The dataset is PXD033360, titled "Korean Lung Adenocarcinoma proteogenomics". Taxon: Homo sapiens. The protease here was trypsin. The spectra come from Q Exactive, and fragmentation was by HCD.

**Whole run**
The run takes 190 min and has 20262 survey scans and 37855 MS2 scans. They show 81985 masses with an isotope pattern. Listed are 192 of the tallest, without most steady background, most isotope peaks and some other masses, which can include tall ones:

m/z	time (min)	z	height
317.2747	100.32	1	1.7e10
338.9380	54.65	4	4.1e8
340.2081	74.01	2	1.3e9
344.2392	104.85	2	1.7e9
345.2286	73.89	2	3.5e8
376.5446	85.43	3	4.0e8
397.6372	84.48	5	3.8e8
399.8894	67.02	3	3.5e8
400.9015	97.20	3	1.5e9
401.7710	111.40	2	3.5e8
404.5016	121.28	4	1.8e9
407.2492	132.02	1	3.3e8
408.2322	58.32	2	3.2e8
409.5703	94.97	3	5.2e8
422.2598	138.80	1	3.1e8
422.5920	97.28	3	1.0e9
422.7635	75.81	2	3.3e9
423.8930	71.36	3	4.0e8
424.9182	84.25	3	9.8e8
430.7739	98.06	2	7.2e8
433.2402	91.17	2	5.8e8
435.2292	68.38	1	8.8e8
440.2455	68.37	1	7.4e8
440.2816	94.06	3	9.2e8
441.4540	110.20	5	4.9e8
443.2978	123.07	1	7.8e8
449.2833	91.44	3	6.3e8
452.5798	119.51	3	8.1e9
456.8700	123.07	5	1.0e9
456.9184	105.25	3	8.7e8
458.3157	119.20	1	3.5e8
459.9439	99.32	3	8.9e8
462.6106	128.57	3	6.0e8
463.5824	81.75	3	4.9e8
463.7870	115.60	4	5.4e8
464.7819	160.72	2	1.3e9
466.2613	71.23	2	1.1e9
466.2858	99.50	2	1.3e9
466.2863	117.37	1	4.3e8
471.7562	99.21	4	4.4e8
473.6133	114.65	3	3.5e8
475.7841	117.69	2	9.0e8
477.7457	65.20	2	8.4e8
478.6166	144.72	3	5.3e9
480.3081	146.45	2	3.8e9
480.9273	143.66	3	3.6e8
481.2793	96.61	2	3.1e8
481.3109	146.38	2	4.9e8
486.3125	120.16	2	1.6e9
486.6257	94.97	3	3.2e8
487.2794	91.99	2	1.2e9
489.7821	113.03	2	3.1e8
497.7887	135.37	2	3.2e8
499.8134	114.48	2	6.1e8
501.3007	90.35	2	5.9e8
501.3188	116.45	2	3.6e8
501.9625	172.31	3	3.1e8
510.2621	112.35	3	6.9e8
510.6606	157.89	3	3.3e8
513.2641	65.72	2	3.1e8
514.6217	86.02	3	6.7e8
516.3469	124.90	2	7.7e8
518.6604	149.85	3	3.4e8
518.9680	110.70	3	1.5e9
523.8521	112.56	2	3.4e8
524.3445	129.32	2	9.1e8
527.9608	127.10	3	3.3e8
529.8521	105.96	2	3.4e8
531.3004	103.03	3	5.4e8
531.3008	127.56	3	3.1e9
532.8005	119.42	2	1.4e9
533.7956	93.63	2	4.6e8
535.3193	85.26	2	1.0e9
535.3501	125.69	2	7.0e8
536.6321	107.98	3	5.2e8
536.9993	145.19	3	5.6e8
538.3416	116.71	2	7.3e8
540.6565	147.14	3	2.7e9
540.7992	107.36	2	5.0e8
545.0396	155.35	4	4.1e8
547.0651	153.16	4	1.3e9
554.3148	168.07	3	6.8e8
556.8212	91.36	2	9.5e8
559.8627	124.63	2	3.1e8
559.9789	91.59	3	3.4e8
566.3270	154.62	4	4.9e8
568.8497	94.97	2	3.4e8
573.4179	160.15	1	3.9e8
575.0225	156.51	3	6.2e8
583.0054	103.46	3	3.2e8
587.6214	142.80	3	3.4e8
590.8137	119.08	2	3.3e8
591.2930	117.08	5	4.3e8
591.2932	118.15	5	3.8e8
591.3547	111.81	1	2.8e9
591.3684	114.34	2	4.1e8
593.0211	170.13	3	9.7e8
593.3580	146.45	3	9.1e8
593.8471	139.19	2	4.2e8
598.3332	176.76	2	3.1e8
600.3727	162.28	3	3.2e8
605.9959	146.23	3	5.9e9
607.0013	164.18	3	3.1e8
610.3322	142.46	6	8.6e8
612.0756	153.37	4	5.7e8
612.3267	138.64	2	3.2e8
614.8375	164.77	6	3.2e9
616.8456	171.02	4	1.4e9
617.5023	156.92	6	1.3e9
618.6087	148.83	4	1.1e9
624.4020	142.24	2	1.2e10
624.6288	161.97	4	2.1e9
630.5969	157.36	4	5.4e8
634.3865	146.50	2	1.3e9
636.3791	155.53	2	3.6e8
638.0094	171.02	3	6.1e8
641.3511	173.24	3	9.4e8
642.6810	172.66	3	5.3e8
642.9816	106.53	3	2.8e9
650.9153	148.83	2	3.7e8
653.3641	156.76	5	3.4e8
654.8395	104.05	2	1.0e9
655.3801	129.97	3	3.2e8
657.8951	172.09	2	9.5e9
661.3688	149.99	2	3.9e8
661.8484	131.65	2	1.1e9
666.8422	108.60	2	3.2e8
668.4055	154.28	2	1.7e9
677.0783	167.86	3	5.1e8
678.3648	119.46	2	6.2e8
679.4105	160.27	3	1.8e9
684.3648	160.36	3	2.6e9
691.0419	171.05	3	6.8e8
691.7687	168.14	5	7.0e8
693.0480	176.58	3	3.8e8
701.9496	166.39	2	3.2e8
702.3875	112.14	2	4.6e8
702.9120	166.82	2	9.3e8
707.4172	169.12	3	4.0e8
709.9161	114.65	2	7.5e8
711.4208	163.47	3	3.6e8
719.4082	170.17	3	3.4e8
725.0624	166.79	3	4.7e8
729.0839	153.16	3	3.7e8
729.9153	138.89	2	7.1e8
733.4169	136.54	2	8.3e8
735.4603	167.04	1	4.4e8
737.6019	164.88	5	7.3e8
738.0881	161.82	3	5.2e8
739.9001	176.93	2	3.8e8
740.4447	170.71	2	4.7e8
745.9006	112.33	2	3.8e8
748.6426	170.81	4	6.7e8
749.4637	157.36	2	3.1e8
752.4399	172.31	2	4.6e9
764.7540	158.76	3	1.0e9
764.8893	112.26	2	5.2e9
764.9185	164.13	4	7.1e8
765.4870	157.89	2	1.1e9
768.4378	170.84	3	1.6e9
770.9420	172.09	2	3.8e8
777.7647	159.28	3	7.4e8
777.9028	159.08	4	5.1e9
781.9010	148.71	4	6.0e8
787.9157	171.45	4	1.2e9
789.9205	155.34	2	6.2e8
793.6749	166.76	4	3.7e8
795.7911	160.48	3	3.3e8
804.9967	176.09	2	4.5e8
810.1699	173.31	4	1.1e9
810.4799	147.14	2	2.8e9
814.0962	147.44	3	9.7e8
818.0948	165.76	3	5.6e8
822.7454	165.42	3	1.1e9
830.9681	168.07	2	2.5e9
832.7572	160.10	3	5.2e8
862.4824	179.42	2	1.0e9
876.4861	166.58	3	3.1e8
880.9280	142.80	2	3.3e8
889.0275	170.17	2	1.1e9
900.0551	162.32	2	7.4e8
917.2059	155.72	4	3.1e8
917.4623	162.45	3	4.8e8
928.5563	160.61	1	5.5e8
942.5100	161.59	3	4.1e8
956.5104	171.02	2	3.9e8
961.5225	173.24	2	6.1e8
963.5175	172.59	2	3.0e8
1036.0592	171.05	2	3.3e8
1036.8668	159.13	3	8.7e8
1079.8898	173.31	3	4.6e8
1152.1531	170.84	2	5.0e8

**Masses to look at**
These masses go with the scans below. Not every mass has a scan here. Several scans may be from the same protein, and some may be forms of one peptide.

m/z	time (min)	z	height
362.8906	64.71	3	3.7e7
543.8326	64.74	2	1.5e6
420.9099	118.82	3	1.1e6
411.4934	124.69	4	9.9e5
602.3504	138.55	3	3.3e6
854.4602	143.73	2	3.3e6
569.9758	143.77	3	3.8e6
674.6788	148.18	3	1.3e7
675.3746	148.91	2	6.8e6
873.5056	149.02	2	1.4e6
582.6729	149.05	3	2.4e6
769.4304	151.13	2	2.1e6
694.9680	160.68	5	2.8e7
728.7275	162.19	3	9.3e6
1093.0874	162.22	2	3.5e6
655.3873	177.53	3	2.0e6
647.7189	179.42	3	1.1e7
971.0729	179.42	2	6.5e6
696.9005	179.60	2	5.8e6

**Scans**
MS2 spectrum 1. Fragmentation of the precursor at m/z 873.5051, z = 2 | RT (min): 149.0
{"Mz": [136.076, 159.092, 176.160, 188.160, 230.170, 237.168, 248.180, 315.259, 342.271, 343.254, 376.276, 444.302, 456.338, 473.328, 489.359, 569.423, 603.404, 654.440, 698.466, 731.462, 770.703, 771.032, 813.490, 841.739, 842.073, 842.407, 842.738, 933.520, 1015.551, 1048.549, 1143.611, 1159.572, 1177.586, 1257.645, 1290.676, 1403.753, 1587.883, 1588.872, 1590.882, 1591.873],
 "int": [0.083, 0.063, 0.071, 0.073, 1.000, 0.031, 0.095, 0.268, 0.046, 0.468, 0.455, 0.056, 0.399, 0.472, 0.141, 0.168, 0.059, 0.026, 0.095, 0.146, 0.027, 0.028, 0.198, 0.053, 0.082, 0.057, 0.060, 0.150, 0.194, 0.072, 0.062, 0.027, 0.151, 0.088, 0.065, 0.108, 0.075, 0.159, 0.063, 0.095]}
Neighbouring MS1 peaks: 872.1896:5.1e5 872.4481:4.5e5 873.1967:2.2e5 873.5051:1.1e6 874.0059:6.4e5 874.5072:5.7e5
Ion assignments:
| m/z | ion |
|---|---|
| 376.276 | y1 +K[+229.1629] |
| 489.359 | y2 +L |
| 603.404 | y3 +N |
| 731.462 | y4 +Q |
| 933.520 | y6 +SD |
| 1048.549 | y7 +D |
| 1177.586 | y8 +E |
| 1290.676 | y9 +I |
| 1403.753 | y10 +L |
| 343.254 | b1 +[+229.1629]-I |
| 456.338 | b2 +L |
| 569.423 | b3 +I |
| 698.466 | b4 +E |
| 813.490 | b5 +D |
| 1015.551 | b7 +SD |
| 1143.611 | b8 +Q |
| 1257.645 | b9 +N |
| 1159.572 | y8-H2O |
| 315.259 | a1 |
| 230.170 | whole tag |
Interpretation: [+229.1629]-ILIEDSDQNLK[+229.1629]
Confidence in the match: secure, 99%
Could also be: n/a

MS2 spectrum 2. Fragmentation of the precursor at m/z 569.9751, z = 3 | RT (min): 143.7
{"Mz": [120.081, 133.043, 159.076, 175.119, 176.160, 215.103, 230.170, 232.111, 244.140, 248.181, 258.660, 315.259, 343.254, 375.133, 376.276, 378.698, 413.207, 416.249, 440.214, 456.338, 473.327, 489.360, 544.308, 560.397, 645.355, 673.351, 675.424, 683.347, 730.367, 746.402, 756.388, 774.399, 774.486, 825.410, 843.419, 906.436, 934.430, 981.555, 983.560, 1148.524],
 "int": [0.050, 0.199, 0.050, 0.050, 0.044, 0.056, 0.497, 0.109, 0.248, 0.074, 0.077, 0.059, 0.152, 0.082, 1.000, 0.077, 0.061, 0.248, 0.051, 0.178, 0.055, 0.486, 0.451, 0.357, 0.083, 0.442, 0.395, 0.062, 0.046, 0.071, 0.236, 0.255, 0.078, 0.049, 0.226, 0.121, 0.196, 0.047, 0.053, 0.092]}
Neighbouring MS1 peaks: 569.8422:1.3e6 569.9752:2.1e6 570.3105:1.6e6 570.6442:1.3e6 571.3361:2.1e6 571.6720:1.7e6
Ion assignments:
| m/z | ion |
|---|---|
| 376.276 | y1 +K[+229.1629] |
| 489.360 | y2 +I |
| 560.397 | y3 +A |
| 675.424 | y4 +D |
| 774.486 | y5 +V |
| 416.249 | b1 +[+229.1629]-W |
| 544.308 | b2 +Q |
| 673.351 | b3 +E |
| 774.399 | b4 +T |
| 934.430 | b5 +C[+57.0215] |
| 1148.524 | b7 +VD |
| 756.388 | b4-H2O |
| 645.355 | a3 |
| 746.402 | a4 |
| 906.436 | a5 |
| 215.103 | VD internal |
| 375.133 | C[+57.0215]VD internal |
| 133.043 | imm(C(cam)) |
| 230.170 | whole tag |
Interpretation: [+229.1629]-WQETC[+57.0215]VDAIK[+229.1629]
Confidence in the match: secure, 99%
Could also be: n/a

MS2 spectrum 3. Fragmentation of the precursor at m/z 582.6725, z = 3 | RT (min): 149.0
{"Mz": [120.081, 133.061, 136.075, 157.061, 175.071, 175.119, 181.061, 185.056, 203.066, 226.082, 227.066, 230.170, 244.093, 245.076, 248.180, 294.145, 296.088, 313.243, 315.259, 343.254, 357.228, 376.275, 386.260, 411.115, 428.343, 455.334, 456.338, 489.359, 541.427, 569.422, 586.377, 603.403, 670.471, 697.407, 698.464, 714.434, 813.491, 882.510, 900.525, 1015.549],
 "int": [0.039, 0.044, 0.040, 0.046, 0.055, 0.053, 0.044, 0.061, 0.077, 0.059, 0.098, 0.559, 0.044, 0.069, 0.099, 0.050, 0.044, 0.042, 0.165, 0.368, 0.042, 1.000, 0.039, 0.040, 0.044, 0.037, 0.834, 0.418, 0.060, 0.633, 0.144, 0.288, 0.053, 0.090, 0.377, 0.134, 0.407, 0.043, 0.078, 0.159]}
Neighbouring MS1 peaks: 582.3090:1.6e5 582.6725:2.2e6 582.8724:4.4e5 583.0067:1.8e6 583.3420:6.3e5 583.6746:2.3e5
The same neutral mass as scan 1, at another charge and at about the same time. Recurring here: scan 1's b2, b3, b4, b5, b7, y1, y2 and y3.
Ion assignments:
| m/z | ion |
|---|---|
| 376.275 | y1 +K[+229.1629] |
| 489.359 | y2 +L |
| 603.403 | y3 +N |
| 343.254 | b1 +[+229.1629]-I |
| 456.338 | b2 +L |
| 569.422 | b3 +I |
| 698.464 | b4 +E |
| 813.491 | b5 +D |
| 900.525 | b6 +S |
| 1015.549 | b7 +D |
| 586.377 | y3-NH3 |
| 714.434 | y4-NH3 |
| 882.510 | b6-H2O |
| 315.259 | a1 |
| 428.343 | a2 |
| 541.427 | a3 |
| 670.471 | a4 |
| 175.071 | DS-CO internal |
| 185.056 | DS-H2O internal |
| 203.066 | DS internal |
| 227.066 | ED-H2O internal |
| 244.093 | DQ internal |
| 245.076 | ED internal |
| 230.170 | whole tag |
Interpretation: [+229.1629]-ILIEDSDQNLK[+229.1629]
Confidence in the match: secure, 99%
Could also be: n/a

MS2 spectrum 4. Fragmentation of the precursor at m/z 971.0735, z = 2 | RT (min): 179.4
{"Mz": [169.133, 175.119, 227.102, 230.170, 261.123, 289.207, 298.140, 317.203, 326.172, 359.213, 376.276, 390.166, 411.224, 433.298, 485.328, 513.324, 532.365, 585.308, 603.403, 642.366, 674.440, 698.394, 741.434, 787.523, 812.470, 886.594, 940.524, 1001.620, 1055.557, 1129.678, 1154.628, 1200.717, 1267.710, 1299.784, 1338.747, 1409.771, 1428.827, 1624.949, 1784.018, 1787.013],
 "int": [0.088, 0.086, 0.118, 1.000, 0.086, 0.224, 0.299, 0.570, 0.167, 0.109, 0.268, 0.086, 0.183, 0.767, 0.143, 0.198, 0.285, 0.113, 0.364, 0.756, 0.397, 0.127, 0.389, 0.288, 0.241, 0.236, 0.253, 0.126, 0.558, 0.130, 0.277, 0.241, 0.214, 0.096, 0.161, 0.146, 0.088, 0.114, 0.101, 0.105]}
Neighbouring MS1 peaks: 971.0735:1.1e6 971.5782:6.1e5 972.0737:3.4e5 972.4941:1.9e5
Ion assignments:
| m/z | ion |
|---|---|
| 376.276 | y1 +K[+229.1629] |
| 433.298 | y2 +G |
| 532.365 | y3 +V |
| 603.403 | y4 +A |
| 674.440 | y5 +A |
| 787.523 | y6 +L |
| 886.594 | y7 +V |
| 1001.620 | y8 +D |
| 1129.678 | y9 +Q |
| 1200.717 | y10 +A |
| 1299.784 | y11 +V |
| 1428.827 | y12 +E |
| 1624.949 | y14 +PV |
| 317.203 | b1 +[+229.1629]-S |
| 513.324 | b3 +PV |
| 642.366 | b4 +E |
| 741.434 | b5 +V |
| 812.470 | b6 +A |
| 940.524 | b7 +Q |
| 1055.557 | b8 +D |
| 1154.628 | b9 +V |
| 1267.710 | b10 +L |
| 1338.747 | b11 +A |
| 289.207 | a1 |
| 485.328 | a3 |
| 326.172 | PVE internal |
| 230.170 | whole tag |
Interpretation: [+229.1629]-SPVEVAQDVLAAVGK[+229.1629]
Confidence in the match: secure, 99%
Could also be: n/a

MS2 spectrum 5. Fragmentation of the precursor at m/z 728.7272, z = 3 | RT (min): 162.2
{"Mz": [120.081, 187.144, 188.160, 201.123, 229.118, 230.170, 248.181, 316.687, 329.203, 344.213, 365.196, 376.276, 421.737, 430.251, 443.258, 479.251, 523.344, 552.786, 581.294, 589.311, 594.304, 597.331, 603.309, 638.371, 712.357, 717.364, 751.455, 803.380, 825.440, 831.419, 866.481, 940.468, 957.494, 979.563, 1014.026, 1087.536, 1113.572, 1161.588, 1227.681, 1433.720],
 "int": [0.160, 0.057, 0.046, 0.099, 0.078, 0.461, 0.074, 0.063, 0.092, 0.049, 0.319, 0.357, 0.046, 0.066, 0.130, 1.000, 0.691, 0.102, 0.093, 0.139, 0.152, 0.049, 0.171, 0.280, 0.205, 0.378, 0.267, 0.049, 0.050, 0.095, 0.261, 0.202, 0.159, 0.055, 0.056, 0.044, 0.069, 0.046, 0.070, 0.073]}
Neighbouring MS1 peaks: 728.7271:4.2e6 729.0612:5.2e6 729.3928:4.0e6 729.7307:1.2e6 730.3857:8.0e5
Ion assignments:
| m/z | ion |
|---|---|
| 376.276 | y1 +K[+229.1629] |
| 523.344 | y2 +F |
| 638.371 | y3 +D |
| 751.455 | y4 +L |
| 866.481 | y5 +D |
| 979.563 | y6 +I |
| 1227.681 | y8 +FT |
| 344.213 | b1 +[+229.1629]-N |
| 365.196 | b4++ +NRD |
| 421.737 | b5++ +L |
| 957.494 | b6 +D |
| 479.251 | b6++ |
| 552.786 | b7++ +F |
| 603.309 | b8++ +T |
| 1433.720 | b10 +ID |
| 717.364 | b10++ |
| 831.419 | b12++ +LD |
| 597.331 | b3-NH3 |
| 712.357 | b4-NH3 |
| 825.440 | b5-NH3 |
| 940.468 | b6-NH3 |
| 1087.536 | b7-NH3 |
| 594.304 | b8-H2O++ |
| 201.123 | DL-CO internal |
| 229.118 | DL internal |
| 120.081 | imm(F) |
| 230.170 | whole tag |
Interpretation: [+229.1629]-NNRDLDFTIDLDFK[+229.1629]
Confidence in the match: secure, 99%
Could also be: n/a

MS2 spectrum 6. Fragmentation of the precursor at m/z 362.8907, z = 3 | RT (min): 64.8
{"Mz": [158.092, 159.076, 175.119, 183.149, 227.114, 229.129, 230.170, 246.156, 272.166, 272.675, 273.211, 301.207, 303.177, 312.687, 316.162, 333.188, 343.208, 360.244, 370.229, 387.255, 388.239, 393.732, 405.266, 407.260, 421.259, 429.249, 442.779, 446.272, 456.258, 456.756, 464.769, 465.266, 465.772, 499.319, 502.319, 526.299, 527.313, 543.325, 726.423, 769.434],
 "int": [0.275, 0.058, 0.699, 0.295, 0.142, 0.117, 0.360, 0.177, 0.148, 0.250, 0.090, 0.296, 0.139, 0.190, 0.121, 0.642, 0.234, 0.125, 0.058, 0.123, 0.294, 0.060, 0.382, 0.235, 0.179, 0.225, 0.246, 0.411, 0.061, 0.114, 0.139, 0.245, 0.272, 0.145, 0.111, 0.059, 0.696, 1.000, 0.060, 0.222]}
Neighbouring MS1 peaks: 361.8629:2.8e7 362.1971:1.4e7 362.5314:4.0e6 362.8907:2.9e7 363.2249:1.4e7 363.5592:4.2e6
Ion assignments:
| m/z | ion |
|---|---|
| 175.119 | y1 +R |
| 246.156 | y2 +A |
| 333.188 | y3 +S |
| 446.272 | y4 +L |
| 543.325 | y5 +P |
| 272.166 | y5++ |
| 393.732 | y7++ +SR |
| 301.207 | b1 +[+229.1629]-A |
| 388.239 | b2 +S |
| 272.675 | b3++ +R |
| 421.259 | b6++ +PLS |
| 158.092 | y1-NH3 |
| 229.129 | y2-NH3 |
| 316.162 | y3-NH3 |
| 429.249 | y4-NH3 |
| 526.299 | y5-NH3 |
| 769.434 | y7-NH3 |
| 370.229 | b2-H2O |
| 527.313 | b3-NH3 |
| 312.687 | b4-NH3++ |
| 273.211 | a1 |
| 360.244 | a2 |
| 159.076 | SA internal |
| 230.170 | whole tag |
Interpretation: [+229.1629]-ASRPLSAR
Confidence in the match: secure, 99%
Could also be: n/a

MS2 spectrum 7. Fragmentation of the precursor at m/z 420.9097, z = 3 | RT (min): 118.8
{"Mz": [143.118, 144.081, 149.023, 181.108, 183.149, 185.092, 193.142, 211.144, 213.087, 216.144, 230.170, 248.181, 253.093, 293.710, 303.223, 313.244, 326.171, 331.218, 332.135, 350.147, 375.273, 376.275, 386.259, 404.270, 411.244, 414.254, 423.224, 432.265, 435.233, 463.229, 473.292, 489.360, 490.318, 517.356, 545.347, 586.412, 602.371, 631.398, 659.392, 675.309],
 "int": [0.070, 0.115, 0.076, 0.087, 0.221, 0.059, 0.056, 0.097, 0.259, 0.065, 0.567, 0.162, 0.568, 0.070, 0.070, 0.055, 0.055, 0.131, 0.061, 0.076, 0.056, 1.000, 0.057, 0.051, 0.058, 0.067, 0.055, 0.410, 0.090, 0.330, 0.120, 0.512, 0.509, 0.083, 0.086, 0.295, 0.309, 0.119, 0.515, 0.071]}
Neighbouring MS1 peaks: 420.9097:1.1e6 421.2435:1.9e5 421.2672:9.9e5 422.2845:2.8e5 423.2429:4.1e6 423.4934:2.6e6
Ion assignments:
| m/z | ion |
|---|---|
| 376.275 | y1 +K[+229.1629] |
| 489.360 | y2 +L |
| 586.412 | y3 +P |
| 293.710 | y3++ |
| 253.093 | b2 +HD |
| 350.147 | b3 +P |
| 463.229 | b4 +L |
| 675.309 | b6 +PD |
| 332.135 | b3-H2O |
| 435.233 | a4 |
| 326.171 | DPL internal |
| 423.224 | DPLP internal |
| 230.170 | whole tag |
Interpretation: HDPLPDPLK[+229.1629]
Confidence in the match: secure, 99%
Could also be: n/a

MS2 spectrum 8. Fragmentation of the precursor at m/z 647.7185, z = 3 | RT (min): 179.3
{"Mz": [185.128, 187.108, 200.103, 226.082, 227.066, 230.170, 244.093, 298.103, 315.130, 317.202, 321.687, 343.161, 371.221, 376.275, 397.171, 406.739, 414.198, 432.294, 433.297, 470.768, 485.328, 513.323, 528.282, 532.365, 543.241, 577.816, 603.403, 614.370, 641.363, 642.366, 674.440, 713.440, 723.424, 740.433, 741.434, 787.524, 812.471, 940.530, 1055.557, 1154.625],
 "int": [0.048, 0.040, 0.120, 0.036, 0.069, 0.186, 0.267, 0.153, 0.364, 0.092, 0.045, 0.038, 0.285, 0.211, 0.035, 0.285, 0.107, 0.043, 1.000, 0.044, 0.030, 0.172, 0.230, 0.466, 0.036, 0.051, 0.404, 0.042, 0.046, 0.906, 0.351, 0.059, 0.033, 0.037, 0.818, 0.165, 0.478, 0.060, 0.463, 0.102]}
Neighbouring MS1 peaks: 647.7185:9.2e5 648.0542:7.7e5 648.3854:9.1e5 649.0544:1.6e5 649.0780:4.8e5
Same neutral mass as scan 4, in a different charge state and at about the same time. The peaks in common include scan 4's b8, b9, y1, y2, y3, y4, y5 and y6.
Ion assignments:
| m/z | ion |
|---|---|
| 376.275 | y1 +K[+229.1629] |
| 433.297 | y2 +G |
| 532.365 | y3 +V |
| 603.403 | y4 +A |
| 674.440 | y5 +A |
| 787.524 | y6 +L |
| 317.202 | b1 +[+229.1629]-S |
| 513.323 | b3 +PV |
| 642.366 | b4 +E |
| 741.434 | b5 +V |
| 812.471 | b6 +A |
| 940.530 | b7 +Q |
| 1055.557 | b8 +D |
| 1154.625 | b9 +V |
| 723.424 | b5-H2O |
| 485.328 | a3 |
| 614.370 | a4 |
| 713.440 | a5 |
| 185.128 | LA internal |
| 200.103 | AQ internal |
| 244.093 | QD internal |
| 315.130 | AQD internal |
| 343.161 | QDV internal |
| 414.198 | VAQD internal |
| 230.170 | whole tag |
Interpretation: [+229.1629]-SPVEVAQDVLAAVGK[+229.1629]
Confidence in the match: secure, 99%
Could also be: n/a

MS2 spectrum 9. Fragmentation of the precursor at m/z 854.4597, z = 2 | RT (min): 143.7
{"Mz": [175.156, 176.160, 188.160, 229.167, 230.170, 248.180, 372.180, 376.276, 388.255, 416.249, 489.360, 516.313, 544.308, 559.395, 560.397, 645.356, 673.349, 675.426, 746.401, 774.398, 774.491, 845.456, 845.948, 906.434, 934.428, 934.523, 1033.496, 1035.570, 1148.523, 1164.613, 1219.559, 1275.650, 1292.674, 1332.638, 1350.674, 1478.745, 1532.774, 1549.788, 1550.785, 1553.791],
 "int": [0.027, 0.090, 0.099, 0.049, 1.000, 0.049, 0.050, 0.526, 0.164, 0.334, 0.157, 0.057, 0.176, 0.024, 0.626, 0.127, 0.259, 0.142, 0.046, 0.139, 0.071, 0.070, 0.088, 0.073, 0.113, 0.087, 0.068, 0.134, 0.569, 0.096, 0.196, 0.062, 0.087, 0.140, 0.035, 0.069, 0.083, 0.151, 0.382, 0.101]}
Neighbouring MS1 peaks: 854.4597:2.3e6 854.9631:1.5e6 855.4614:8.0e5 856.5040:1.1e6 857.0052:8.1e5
Same neutral mass as scan 2, at another charge and at about the same time. The peaks in common include scan 2's b4, b5, b7, y1, y2, y3, y4 and y5.
Ion assignments:
| m/z | ion |
|---|---|
| 376.276 | y1 +K[+229.1629] |
| 489.360 | y2 +I |
| 560.397 | y3 +A |
| 675.426 | y4 +D |
| 774.491 | y5 +V |
| 934.523 | y6 +C[+57.0215] |
| 1035.570 | y7 +T |
| 1164.613 | y8 +E |
| 1292.674 | y9 +Q |
| 416.249 | b1 +[+229.1629]-W |
| 544.308 | b2 +Q |
| 673.349 | b3 +E |
| 774.398 | b4 +T |
| 934.428 | b5 +C[+57.0215] |
| 1033.496 | b6 +V |
| 1148.523 | b7 +D |
| 1219.559 | b8 +A |
| 1332.638 | b9 +I |
| 1275.650 | y9-NH3 |
| 388.255 | a1 |
| 516.313 | a2 |
| 645.356 | a3 |
| 746.401 | a4 |
| 906.434 | a5 |
| 845.456 | precursor-H2O++ |
| 845.948 | precursor-NH3++ |
| 230.170 | whole tag |
Interpretation: [+229.1629]-WQETC[+57.0215]VDAIK[+229.1629]
Confidence in the match: secure, 99%
Could also be: n/a

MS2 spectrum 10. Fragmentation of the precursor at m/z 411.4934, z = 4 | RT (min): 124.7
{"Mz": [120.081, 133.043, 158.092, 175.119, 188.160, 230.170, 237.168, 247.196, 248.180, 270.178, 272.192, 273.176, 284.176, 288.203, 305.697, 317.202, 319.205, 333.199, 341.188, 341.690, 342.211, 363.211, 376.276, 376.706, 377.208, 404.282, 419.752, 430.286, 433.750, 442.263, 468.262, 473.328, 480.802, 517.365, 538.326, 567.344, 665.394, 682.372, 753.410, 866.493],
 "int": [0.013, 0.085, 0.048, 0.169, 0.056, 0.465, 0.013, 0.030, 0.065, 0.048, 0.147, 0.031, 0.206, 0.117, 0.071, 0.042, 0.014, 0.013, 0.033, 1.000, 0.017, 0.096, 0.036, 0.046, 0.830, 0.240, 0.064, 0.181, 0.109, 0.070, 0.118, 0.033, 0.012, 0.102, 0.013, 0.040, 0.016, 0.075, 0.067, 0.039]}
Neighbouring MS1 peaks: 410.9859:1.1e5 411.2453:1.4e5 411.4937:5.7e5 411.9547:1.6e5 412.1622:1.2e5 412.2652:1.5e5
Ion assignments:
| m/z | ion |
|---|---|
| 175.119 | y1 +R |
| 288.203 | y2 +L |
| 317.202 | b1 +[+229.1629]-S |
| 682.372 | b4 +FFA |
| 753.410 | b5 +A |
| 866.493 | b6 +L |
| 158.092 | y1-NH3 |
| 120.081 | imm(F) |
| 230.170 | whole tag |
Interpretation: [+229.1629]-SFFAALVAAFTLR
Confidence in the match: probable, 90%
Could also be: n/a

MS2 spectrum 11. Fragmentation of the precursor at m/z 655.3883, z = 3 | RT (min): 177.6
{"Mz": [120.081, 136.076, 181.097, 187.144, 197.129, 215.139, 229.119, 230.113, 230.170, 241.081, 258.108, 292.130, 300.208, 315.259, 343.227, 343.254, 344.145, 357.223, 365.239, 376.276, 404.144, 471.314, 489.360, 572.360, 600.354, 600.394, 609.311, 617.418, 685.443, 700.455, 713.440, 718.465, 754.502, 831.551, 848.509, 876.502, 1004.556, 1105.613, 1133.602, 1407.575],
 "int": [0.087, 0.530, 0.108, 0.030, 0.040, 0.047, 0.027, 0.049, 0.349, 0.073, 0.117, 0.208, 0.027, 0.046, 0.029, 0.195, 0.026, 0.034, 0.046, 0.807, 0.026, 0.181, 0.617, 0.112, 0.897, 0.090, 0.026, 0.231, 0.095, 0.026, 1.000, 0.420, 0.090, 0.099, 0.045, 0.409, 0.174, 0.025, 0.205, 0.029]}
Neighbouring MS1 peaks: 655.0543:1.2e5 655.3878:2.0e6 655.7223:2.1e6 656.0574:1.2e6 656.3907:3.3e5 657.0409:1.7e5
Ion assignments:
| m/z | ion |
|---|---|
| 376.276 | y1 +K[+229.1629] |
| 489.360 | y2 +L |
| 617.418 | y3 +Q |
| 718.465 | y4 +T |
| 831.551 | y5 +L |
| 343.254 | b1 +[+229.1629]-L |
| 471.314 | b2 +Q |
| 600.354 | b3 +E |
| 713.440 | b4 +I |
| 876.502 | b5 +Y |
| 1004.556 | b6 +Q |
| 1133.602 | b7 +E |
| 600.394 | y3-NH3 |
| 700.455 | y4-H2O |
| 315.259 | a1 |
| 572.360 | a3 |
| 685.443 | a4 |
| 848.509 | a5 |
| 1105.613 | a7 |
| 187.144 | LT-CO internal |
| 197.129 | LT-H2O internal |
| 215.139 | LT internal |
| 230.113 | TQ internal |
| 258.108 | QE internal |
| 292.130 | YQ internal |
| 136.076 | imm(Y) |
| 230.170 | whole tag |
Interpretation: [+229.1629]-LQEIYQELTQLK[+229.1629]
Confidence in the match: secure, 99%
Could also be: n/a

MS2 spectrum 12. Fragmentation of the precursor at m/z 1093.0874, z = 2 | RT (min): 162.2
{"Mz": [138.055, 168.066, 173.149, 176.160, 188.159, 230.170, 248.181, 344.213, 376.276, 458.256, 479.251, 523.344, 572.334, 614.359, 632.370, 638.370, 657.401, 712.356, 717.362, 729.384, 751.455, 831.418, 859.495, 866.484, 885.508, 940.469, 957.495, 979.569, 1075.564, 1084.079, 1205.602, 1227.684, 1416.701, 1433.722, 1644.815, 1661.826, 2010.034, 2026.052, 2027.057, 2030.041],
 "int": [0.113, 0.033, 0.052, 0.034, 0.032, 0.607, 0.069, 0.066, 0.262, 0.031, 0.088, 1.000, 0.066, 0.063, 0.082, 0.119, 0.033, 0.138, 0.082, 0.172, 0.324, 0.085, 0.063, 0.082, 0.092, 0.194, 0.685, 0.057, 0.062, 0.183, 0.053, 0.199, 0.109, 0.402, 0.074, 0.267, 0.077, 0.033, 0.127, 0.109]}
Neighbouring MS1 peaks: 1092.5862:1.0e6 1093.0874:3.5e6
Ion assignments:
| m/z | ion |
|---|---|
| 376.276 | y1 +K[+229.1629] |
| 523.344 | y2 +F |
| 638.370 | y3 +D |
| 751.455 | y4 +L |
| 866.484 | y5 +D |
| 979.569 | y6 +I |
| 1227.684 | y8 +FT |
| 344.213 | b1 +[+229.1629]-N |
| 458.256 | b2 +N |
| 614.359 | b3 +R |
| 729.384 | b4 +D |
| 957.495 | b6 +LD |
| 1205.602 | b8 +FT |
| 1433.722 | b10 +ID |
| 717.362 | b10++ |
| 1661.826 | b12 +LD |
| 831.418 | b12++ |
| 712.356 | b4-NH3 |
| 940.469 | b6-NH3 |
| 1416.701 | b10-NH3 |
| 1644.815 | b12-NH3 |
| 1084.079 | precursor-NH3++ |
| 230.170 | whole tag |
Interpretation: [+229.1629]-NNRDLDFTIDLDFK[+229.1629] as its M+1 isotope
Confidence in the match: secure, 99%
Could also be: n/a

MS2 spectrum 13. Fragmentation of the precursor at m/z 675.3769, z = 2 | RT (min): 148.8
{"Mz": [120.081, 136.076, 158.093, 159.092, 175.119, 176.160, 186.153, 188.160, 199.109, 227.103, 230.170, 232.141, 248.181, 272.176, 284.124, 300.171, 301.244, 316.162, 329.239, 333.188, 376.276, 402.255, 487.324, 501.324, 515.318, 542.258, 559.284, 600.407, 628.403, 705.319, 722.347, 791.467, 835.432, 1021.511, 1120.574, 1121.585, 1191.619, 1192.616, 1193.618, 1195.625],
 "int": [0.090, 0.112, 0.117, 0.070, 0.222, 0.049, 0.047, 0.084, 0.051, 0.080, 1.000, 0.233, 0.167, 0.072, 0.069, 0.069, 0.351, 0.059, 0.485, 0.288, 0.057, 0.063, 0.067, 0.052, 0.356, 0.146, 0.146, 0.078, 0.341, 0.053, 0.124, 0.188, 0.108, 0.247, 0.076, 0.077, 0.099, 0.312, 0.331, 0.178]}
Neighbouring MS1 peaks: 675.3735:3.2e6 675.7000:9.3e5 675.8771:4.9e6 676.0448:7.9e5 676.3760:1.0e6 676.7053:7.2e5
Ion assignments:
| m/z | ion |
|---|---|
| 175.119 | y1 +R |
| 333.188 | y3 +GT |
| 559.284 | y5 +PE |
| 722.347 | y6 +Y |
| 835.432 | y7 +I |
| 1021.511 | y8 +W |
| 329.239 | b1 +[+229.1629]-V |
| 515.318 | b2 +W |
| 628.403 | b3 +I |
| 791.467 | b4 +Y |
| 158.093 | y1-NH3 |
| 316.162 | y3-NH3 |
| 542.258 | y5-NH3 |
| 705.319 | y6-NH3 |
| 301.244 | a1 |
| 487.324 | a2 |
| 600.407 | a3 |
| 199.109 | PE-CO internal |
| 227.103 | PE internal |
| 272.176 | WI-CO internal |
| 284.124 | PEG internal |
| 300.171 | WI internal |
| 136.076 | imm(Y) |
| 159.092 | imm(W) |
| 230.170 | whole tag |
Interpretation: [+229.1629]-VWIYPEGTR
Confidence in the match: secure, 99%
Could also be: n/a

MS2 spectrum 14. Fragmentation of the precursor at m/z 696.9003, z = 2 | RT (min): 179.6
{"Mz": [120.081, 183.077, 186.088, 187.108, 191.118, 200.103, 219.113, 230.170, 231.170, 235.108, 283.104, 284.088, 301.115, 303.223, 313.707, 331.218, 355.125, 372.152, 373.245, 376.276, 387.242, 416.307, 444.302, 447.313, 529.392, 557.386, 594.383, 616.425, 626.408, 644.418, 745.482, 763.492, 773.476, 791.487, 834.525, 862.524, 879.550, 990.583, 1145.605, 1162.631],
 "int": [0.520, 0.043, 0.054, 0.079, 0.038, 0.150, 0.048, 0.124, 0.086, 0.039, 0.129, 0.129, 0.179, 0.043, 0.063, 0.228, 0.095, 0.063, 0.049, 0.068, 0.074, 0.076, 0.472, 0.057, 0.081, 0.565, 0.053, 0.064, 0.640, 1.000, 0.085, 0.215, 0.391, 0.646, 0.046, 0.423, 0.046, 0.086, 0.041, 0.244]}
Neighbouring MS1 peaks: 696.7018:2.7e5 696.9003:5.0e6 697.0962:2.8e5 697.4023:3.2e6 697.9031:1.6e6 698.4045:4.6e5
Ion assignments:
| m/z | ion |
|---|---|
| 231.170 | y2 +VI |
| 331.218 | b1 +[+229.1629]-T |
| 444.302 | b2 +L |
| 557.386 | b3 +L |
| 644.418 | b4 +S |
| 791.487 | b5 +F |
| 862.524 | b6 +A |
| 990.583 | b7 +Q |
| 1162.631 | b9 +GD |
| 626.408 | b4-H2O |
| 773.476 | b5-H2O |
| 1145.605 | b9-NH3 |
| 303.223 | a1 |
| 416.307 | a2 |
| 529.392 | a3 |
| 616.425 | a4 |
| 763.492 | a5 |
| 834.525 | a6 |
| 186.088 | QG internal |
| 191.118 | FA-CO internal |
| 200.103 | AQ internal |
| 219.113 | FA internal |
| 235.108 | SF internal |
| 301.115 | QGD internal |
| 372.152 | AQGD internal |
| 120.081 | imm(F) |
| 230.170 | whole tag |
Interpretation: [+229.1629]-TLLSFAQGDVI
Confidence in the match: secure, 99%
Could also be: n/a

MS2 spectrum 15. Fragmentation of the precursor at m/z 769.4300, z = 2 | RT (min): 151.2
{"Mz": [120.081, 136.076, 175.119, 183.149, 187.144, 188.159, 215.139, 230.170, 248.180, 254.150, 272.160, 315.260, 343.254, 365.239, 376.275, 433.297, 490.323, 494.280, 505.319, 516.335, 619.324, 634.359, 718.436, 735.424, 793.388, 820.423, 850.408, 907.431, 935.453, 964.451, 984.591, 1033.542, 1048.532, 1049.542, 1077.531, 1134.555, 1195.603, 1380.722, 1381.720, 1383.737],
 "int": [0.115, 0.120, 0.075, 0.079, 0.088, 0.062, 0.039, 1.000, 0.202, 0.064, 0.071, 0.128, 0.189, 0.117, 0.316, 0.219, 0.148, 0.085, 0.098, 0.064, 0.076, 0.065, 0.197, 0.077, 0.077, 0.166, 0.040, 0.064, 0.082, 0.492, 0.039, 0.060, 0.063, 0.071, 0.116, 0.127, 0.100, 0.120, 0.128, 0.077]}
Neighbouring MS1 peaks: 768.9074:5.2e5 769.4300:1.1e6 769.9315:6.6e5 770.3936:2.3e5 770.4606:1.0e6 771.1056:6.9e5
Ion assignments:
| m/z | ion |
|---|---|
| 376.275 | y1 +K[+229.1629] |
| 505.319 | y2 +E |
| 634.359 | y3 +E |
| 820.423 | y5 +GE |
| 935.453 | y6 +D |
| 1048.532 | y7 +L |
| 1195.603 | y8 +F |
| 343.254 | b1 +[+229.1629]-L |
| 490.323 | b2 +F |
| 718.436 | b4 +LD |
| 1033.542 | b7 +GEE |
| 315.260 | a1 |
| 120.081 | imm(F) |
| 230.170 | whole tag |
| 1049.542 | y7 M+1 |
Interpretation: [+229.1629]-LFLDGEEEK[+229.1629]
Confidence in the match: secure, 99%
Could also be: n/a

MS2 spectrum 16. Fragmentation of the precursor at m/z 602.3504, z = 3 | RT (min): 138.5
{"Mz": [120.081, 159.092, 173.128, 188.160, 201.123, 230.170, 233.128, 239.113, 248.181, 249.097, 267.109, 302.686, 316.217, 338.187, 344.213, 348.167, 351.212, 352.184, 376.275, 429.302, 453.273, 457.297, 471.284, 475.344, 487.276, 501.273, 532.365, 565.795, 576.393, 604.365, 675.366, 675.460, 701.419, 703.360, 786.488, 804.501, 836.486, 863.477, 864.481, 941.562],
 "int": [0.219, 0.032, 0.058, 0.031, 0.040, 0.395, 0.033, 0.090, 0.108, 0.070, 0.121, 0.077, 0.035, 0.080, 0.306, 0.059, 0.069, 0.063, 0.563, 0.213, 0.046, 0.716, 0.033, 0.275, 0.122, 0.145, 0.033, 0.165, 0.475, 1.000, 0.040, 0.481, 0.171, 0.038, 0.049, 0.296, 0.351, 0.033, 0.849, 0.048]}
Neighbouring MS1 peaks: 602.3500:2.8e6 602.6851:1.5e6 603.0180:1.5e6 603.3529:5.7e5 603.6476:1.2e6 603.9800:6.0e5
Ion assignments:
| m/z | ion |
|---|---|
| 376.275 | y1 +K[+229.1629] |
| 475.344 | y2 +V |
| 576.393 | y3 +T |
| 675.460 | y4 +V |
| 804.501 | y5 +E |
| 941.562 | y6 +H |
| 471.284 | y6++ |
| 344.213 | b1 +[+229.1629]-N |
| 457.297 | b2 +I |
| 604.365 | b3 +F |
| 701.419 | b4 +P |
| 864.481 | b5 +Y |
| 501.273 | b6++ +H |
| 565.795 | b7++ +E |
| 786.488 | y5-H2O |
| 316.217 | a1 |
| 429.302 | a2 |
| 836.486 | a5 |
| 173.128 | VT-CO internal |
| 201.123 | VT internal |
| 239.113 | HE-CO internal |
| 249.097 | HE-H2O internal |
| 267.109 | HE internal |
| 120.081 | imm(F) |
| 230.170 | whole tag |
Interpretation: [+229.1629]-NIFPYHEVTVK[+229.1629]
Confidence in the match: secure, 99%
Could also be: n/a

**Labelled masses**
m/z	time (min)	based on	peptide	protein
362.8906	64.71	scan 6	[+229.1629]-ASRPLSAR	MAP1S
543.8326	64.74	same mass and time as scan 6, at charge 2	[+229.1629]-ASRPLSAR	MAP1S
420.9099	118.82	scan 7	HDPLPDPLK[+229.1629]	MAP1S
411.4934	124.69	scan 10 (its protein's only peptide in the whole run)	[+229.1629]-SFFAALVAAFTLR	CLCN4 (or a close relative) (rests on one peptide)
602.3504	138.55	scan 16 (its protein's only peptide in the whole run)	[+229.1629]-NIFPYHEVTVK[+229.1629]	AGL (rests on one peptide)
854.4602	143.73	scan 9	[+229.1629]-WQETC[+57.0215]VDAIK[+229.1629]	BAIAP2L1
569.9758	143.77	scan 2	[+229.1629]-WQETC[+57.0215]VDAIK[+229.1629]	BAIAP2L1
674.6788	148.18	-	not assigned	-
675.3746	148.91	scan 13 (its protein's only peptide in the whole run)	[+229.1629]-VWIYPEGTR	AGPAT2 (rests on one peptide)
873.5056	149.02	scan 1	[+229.1629]-ILIEDSDQNLK[+229.1629]	AP3D1
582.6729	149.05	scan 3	[+229.1629]-ILIEDSDQNLK[+229.1629]	AP3D1
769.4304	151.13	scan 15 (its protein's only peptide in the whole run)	[+229.1629]-LFLDGEEEK[+229.1629]	AASDHPPT (rests on one peptide)
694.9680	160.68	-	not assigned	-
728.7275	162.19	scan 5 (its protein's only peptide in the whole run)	[+229.1629]-NNRDLDFTIDLDFK[+229.1629]	PRMT1 (rests on one peptide)
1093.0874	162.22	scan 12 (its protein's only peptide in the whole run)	[+229.1629]-NNRDLDFTIDLDFK[+229.1629] as its M+1 isotope	PRMT1 (rests on one peptide)
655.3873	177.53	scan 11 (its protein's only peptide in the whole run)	[+229.1629]-LQEIYQELTQLK[+229.1629]	CD209 (or a close relative) (rests on one peptide)
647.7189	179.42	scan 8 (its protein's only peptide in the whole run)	[+229.1629]-SPVEVAQDVLAAVGK[+229.1629]	DHRS7B (rests on one peptide)
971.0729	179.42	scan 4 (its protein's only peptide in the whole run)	[+229.1629]-SPVEVAQDVLAAVGK[+229.1629]	DHRS7B (rests on one peptide)
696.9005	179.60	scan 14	[+229.1629]-TLLSFAQGDVI	BAIAP2L1

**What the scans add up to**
- Scans 2, 9 and 14: 2 peptides of BAR/IMD domain-containing adapter protein 2-like 1 (BAIAP2L1, Q9UHR4). These scans cover residues 225-234 and 357-367 of its 511 residues.
- Scans 6 and 7: 2 peptides of Microtubule-associated protein 1S (MAP1S, Q66K74). These scans cover residues 821-829 and 895-902 of its 1059 residues.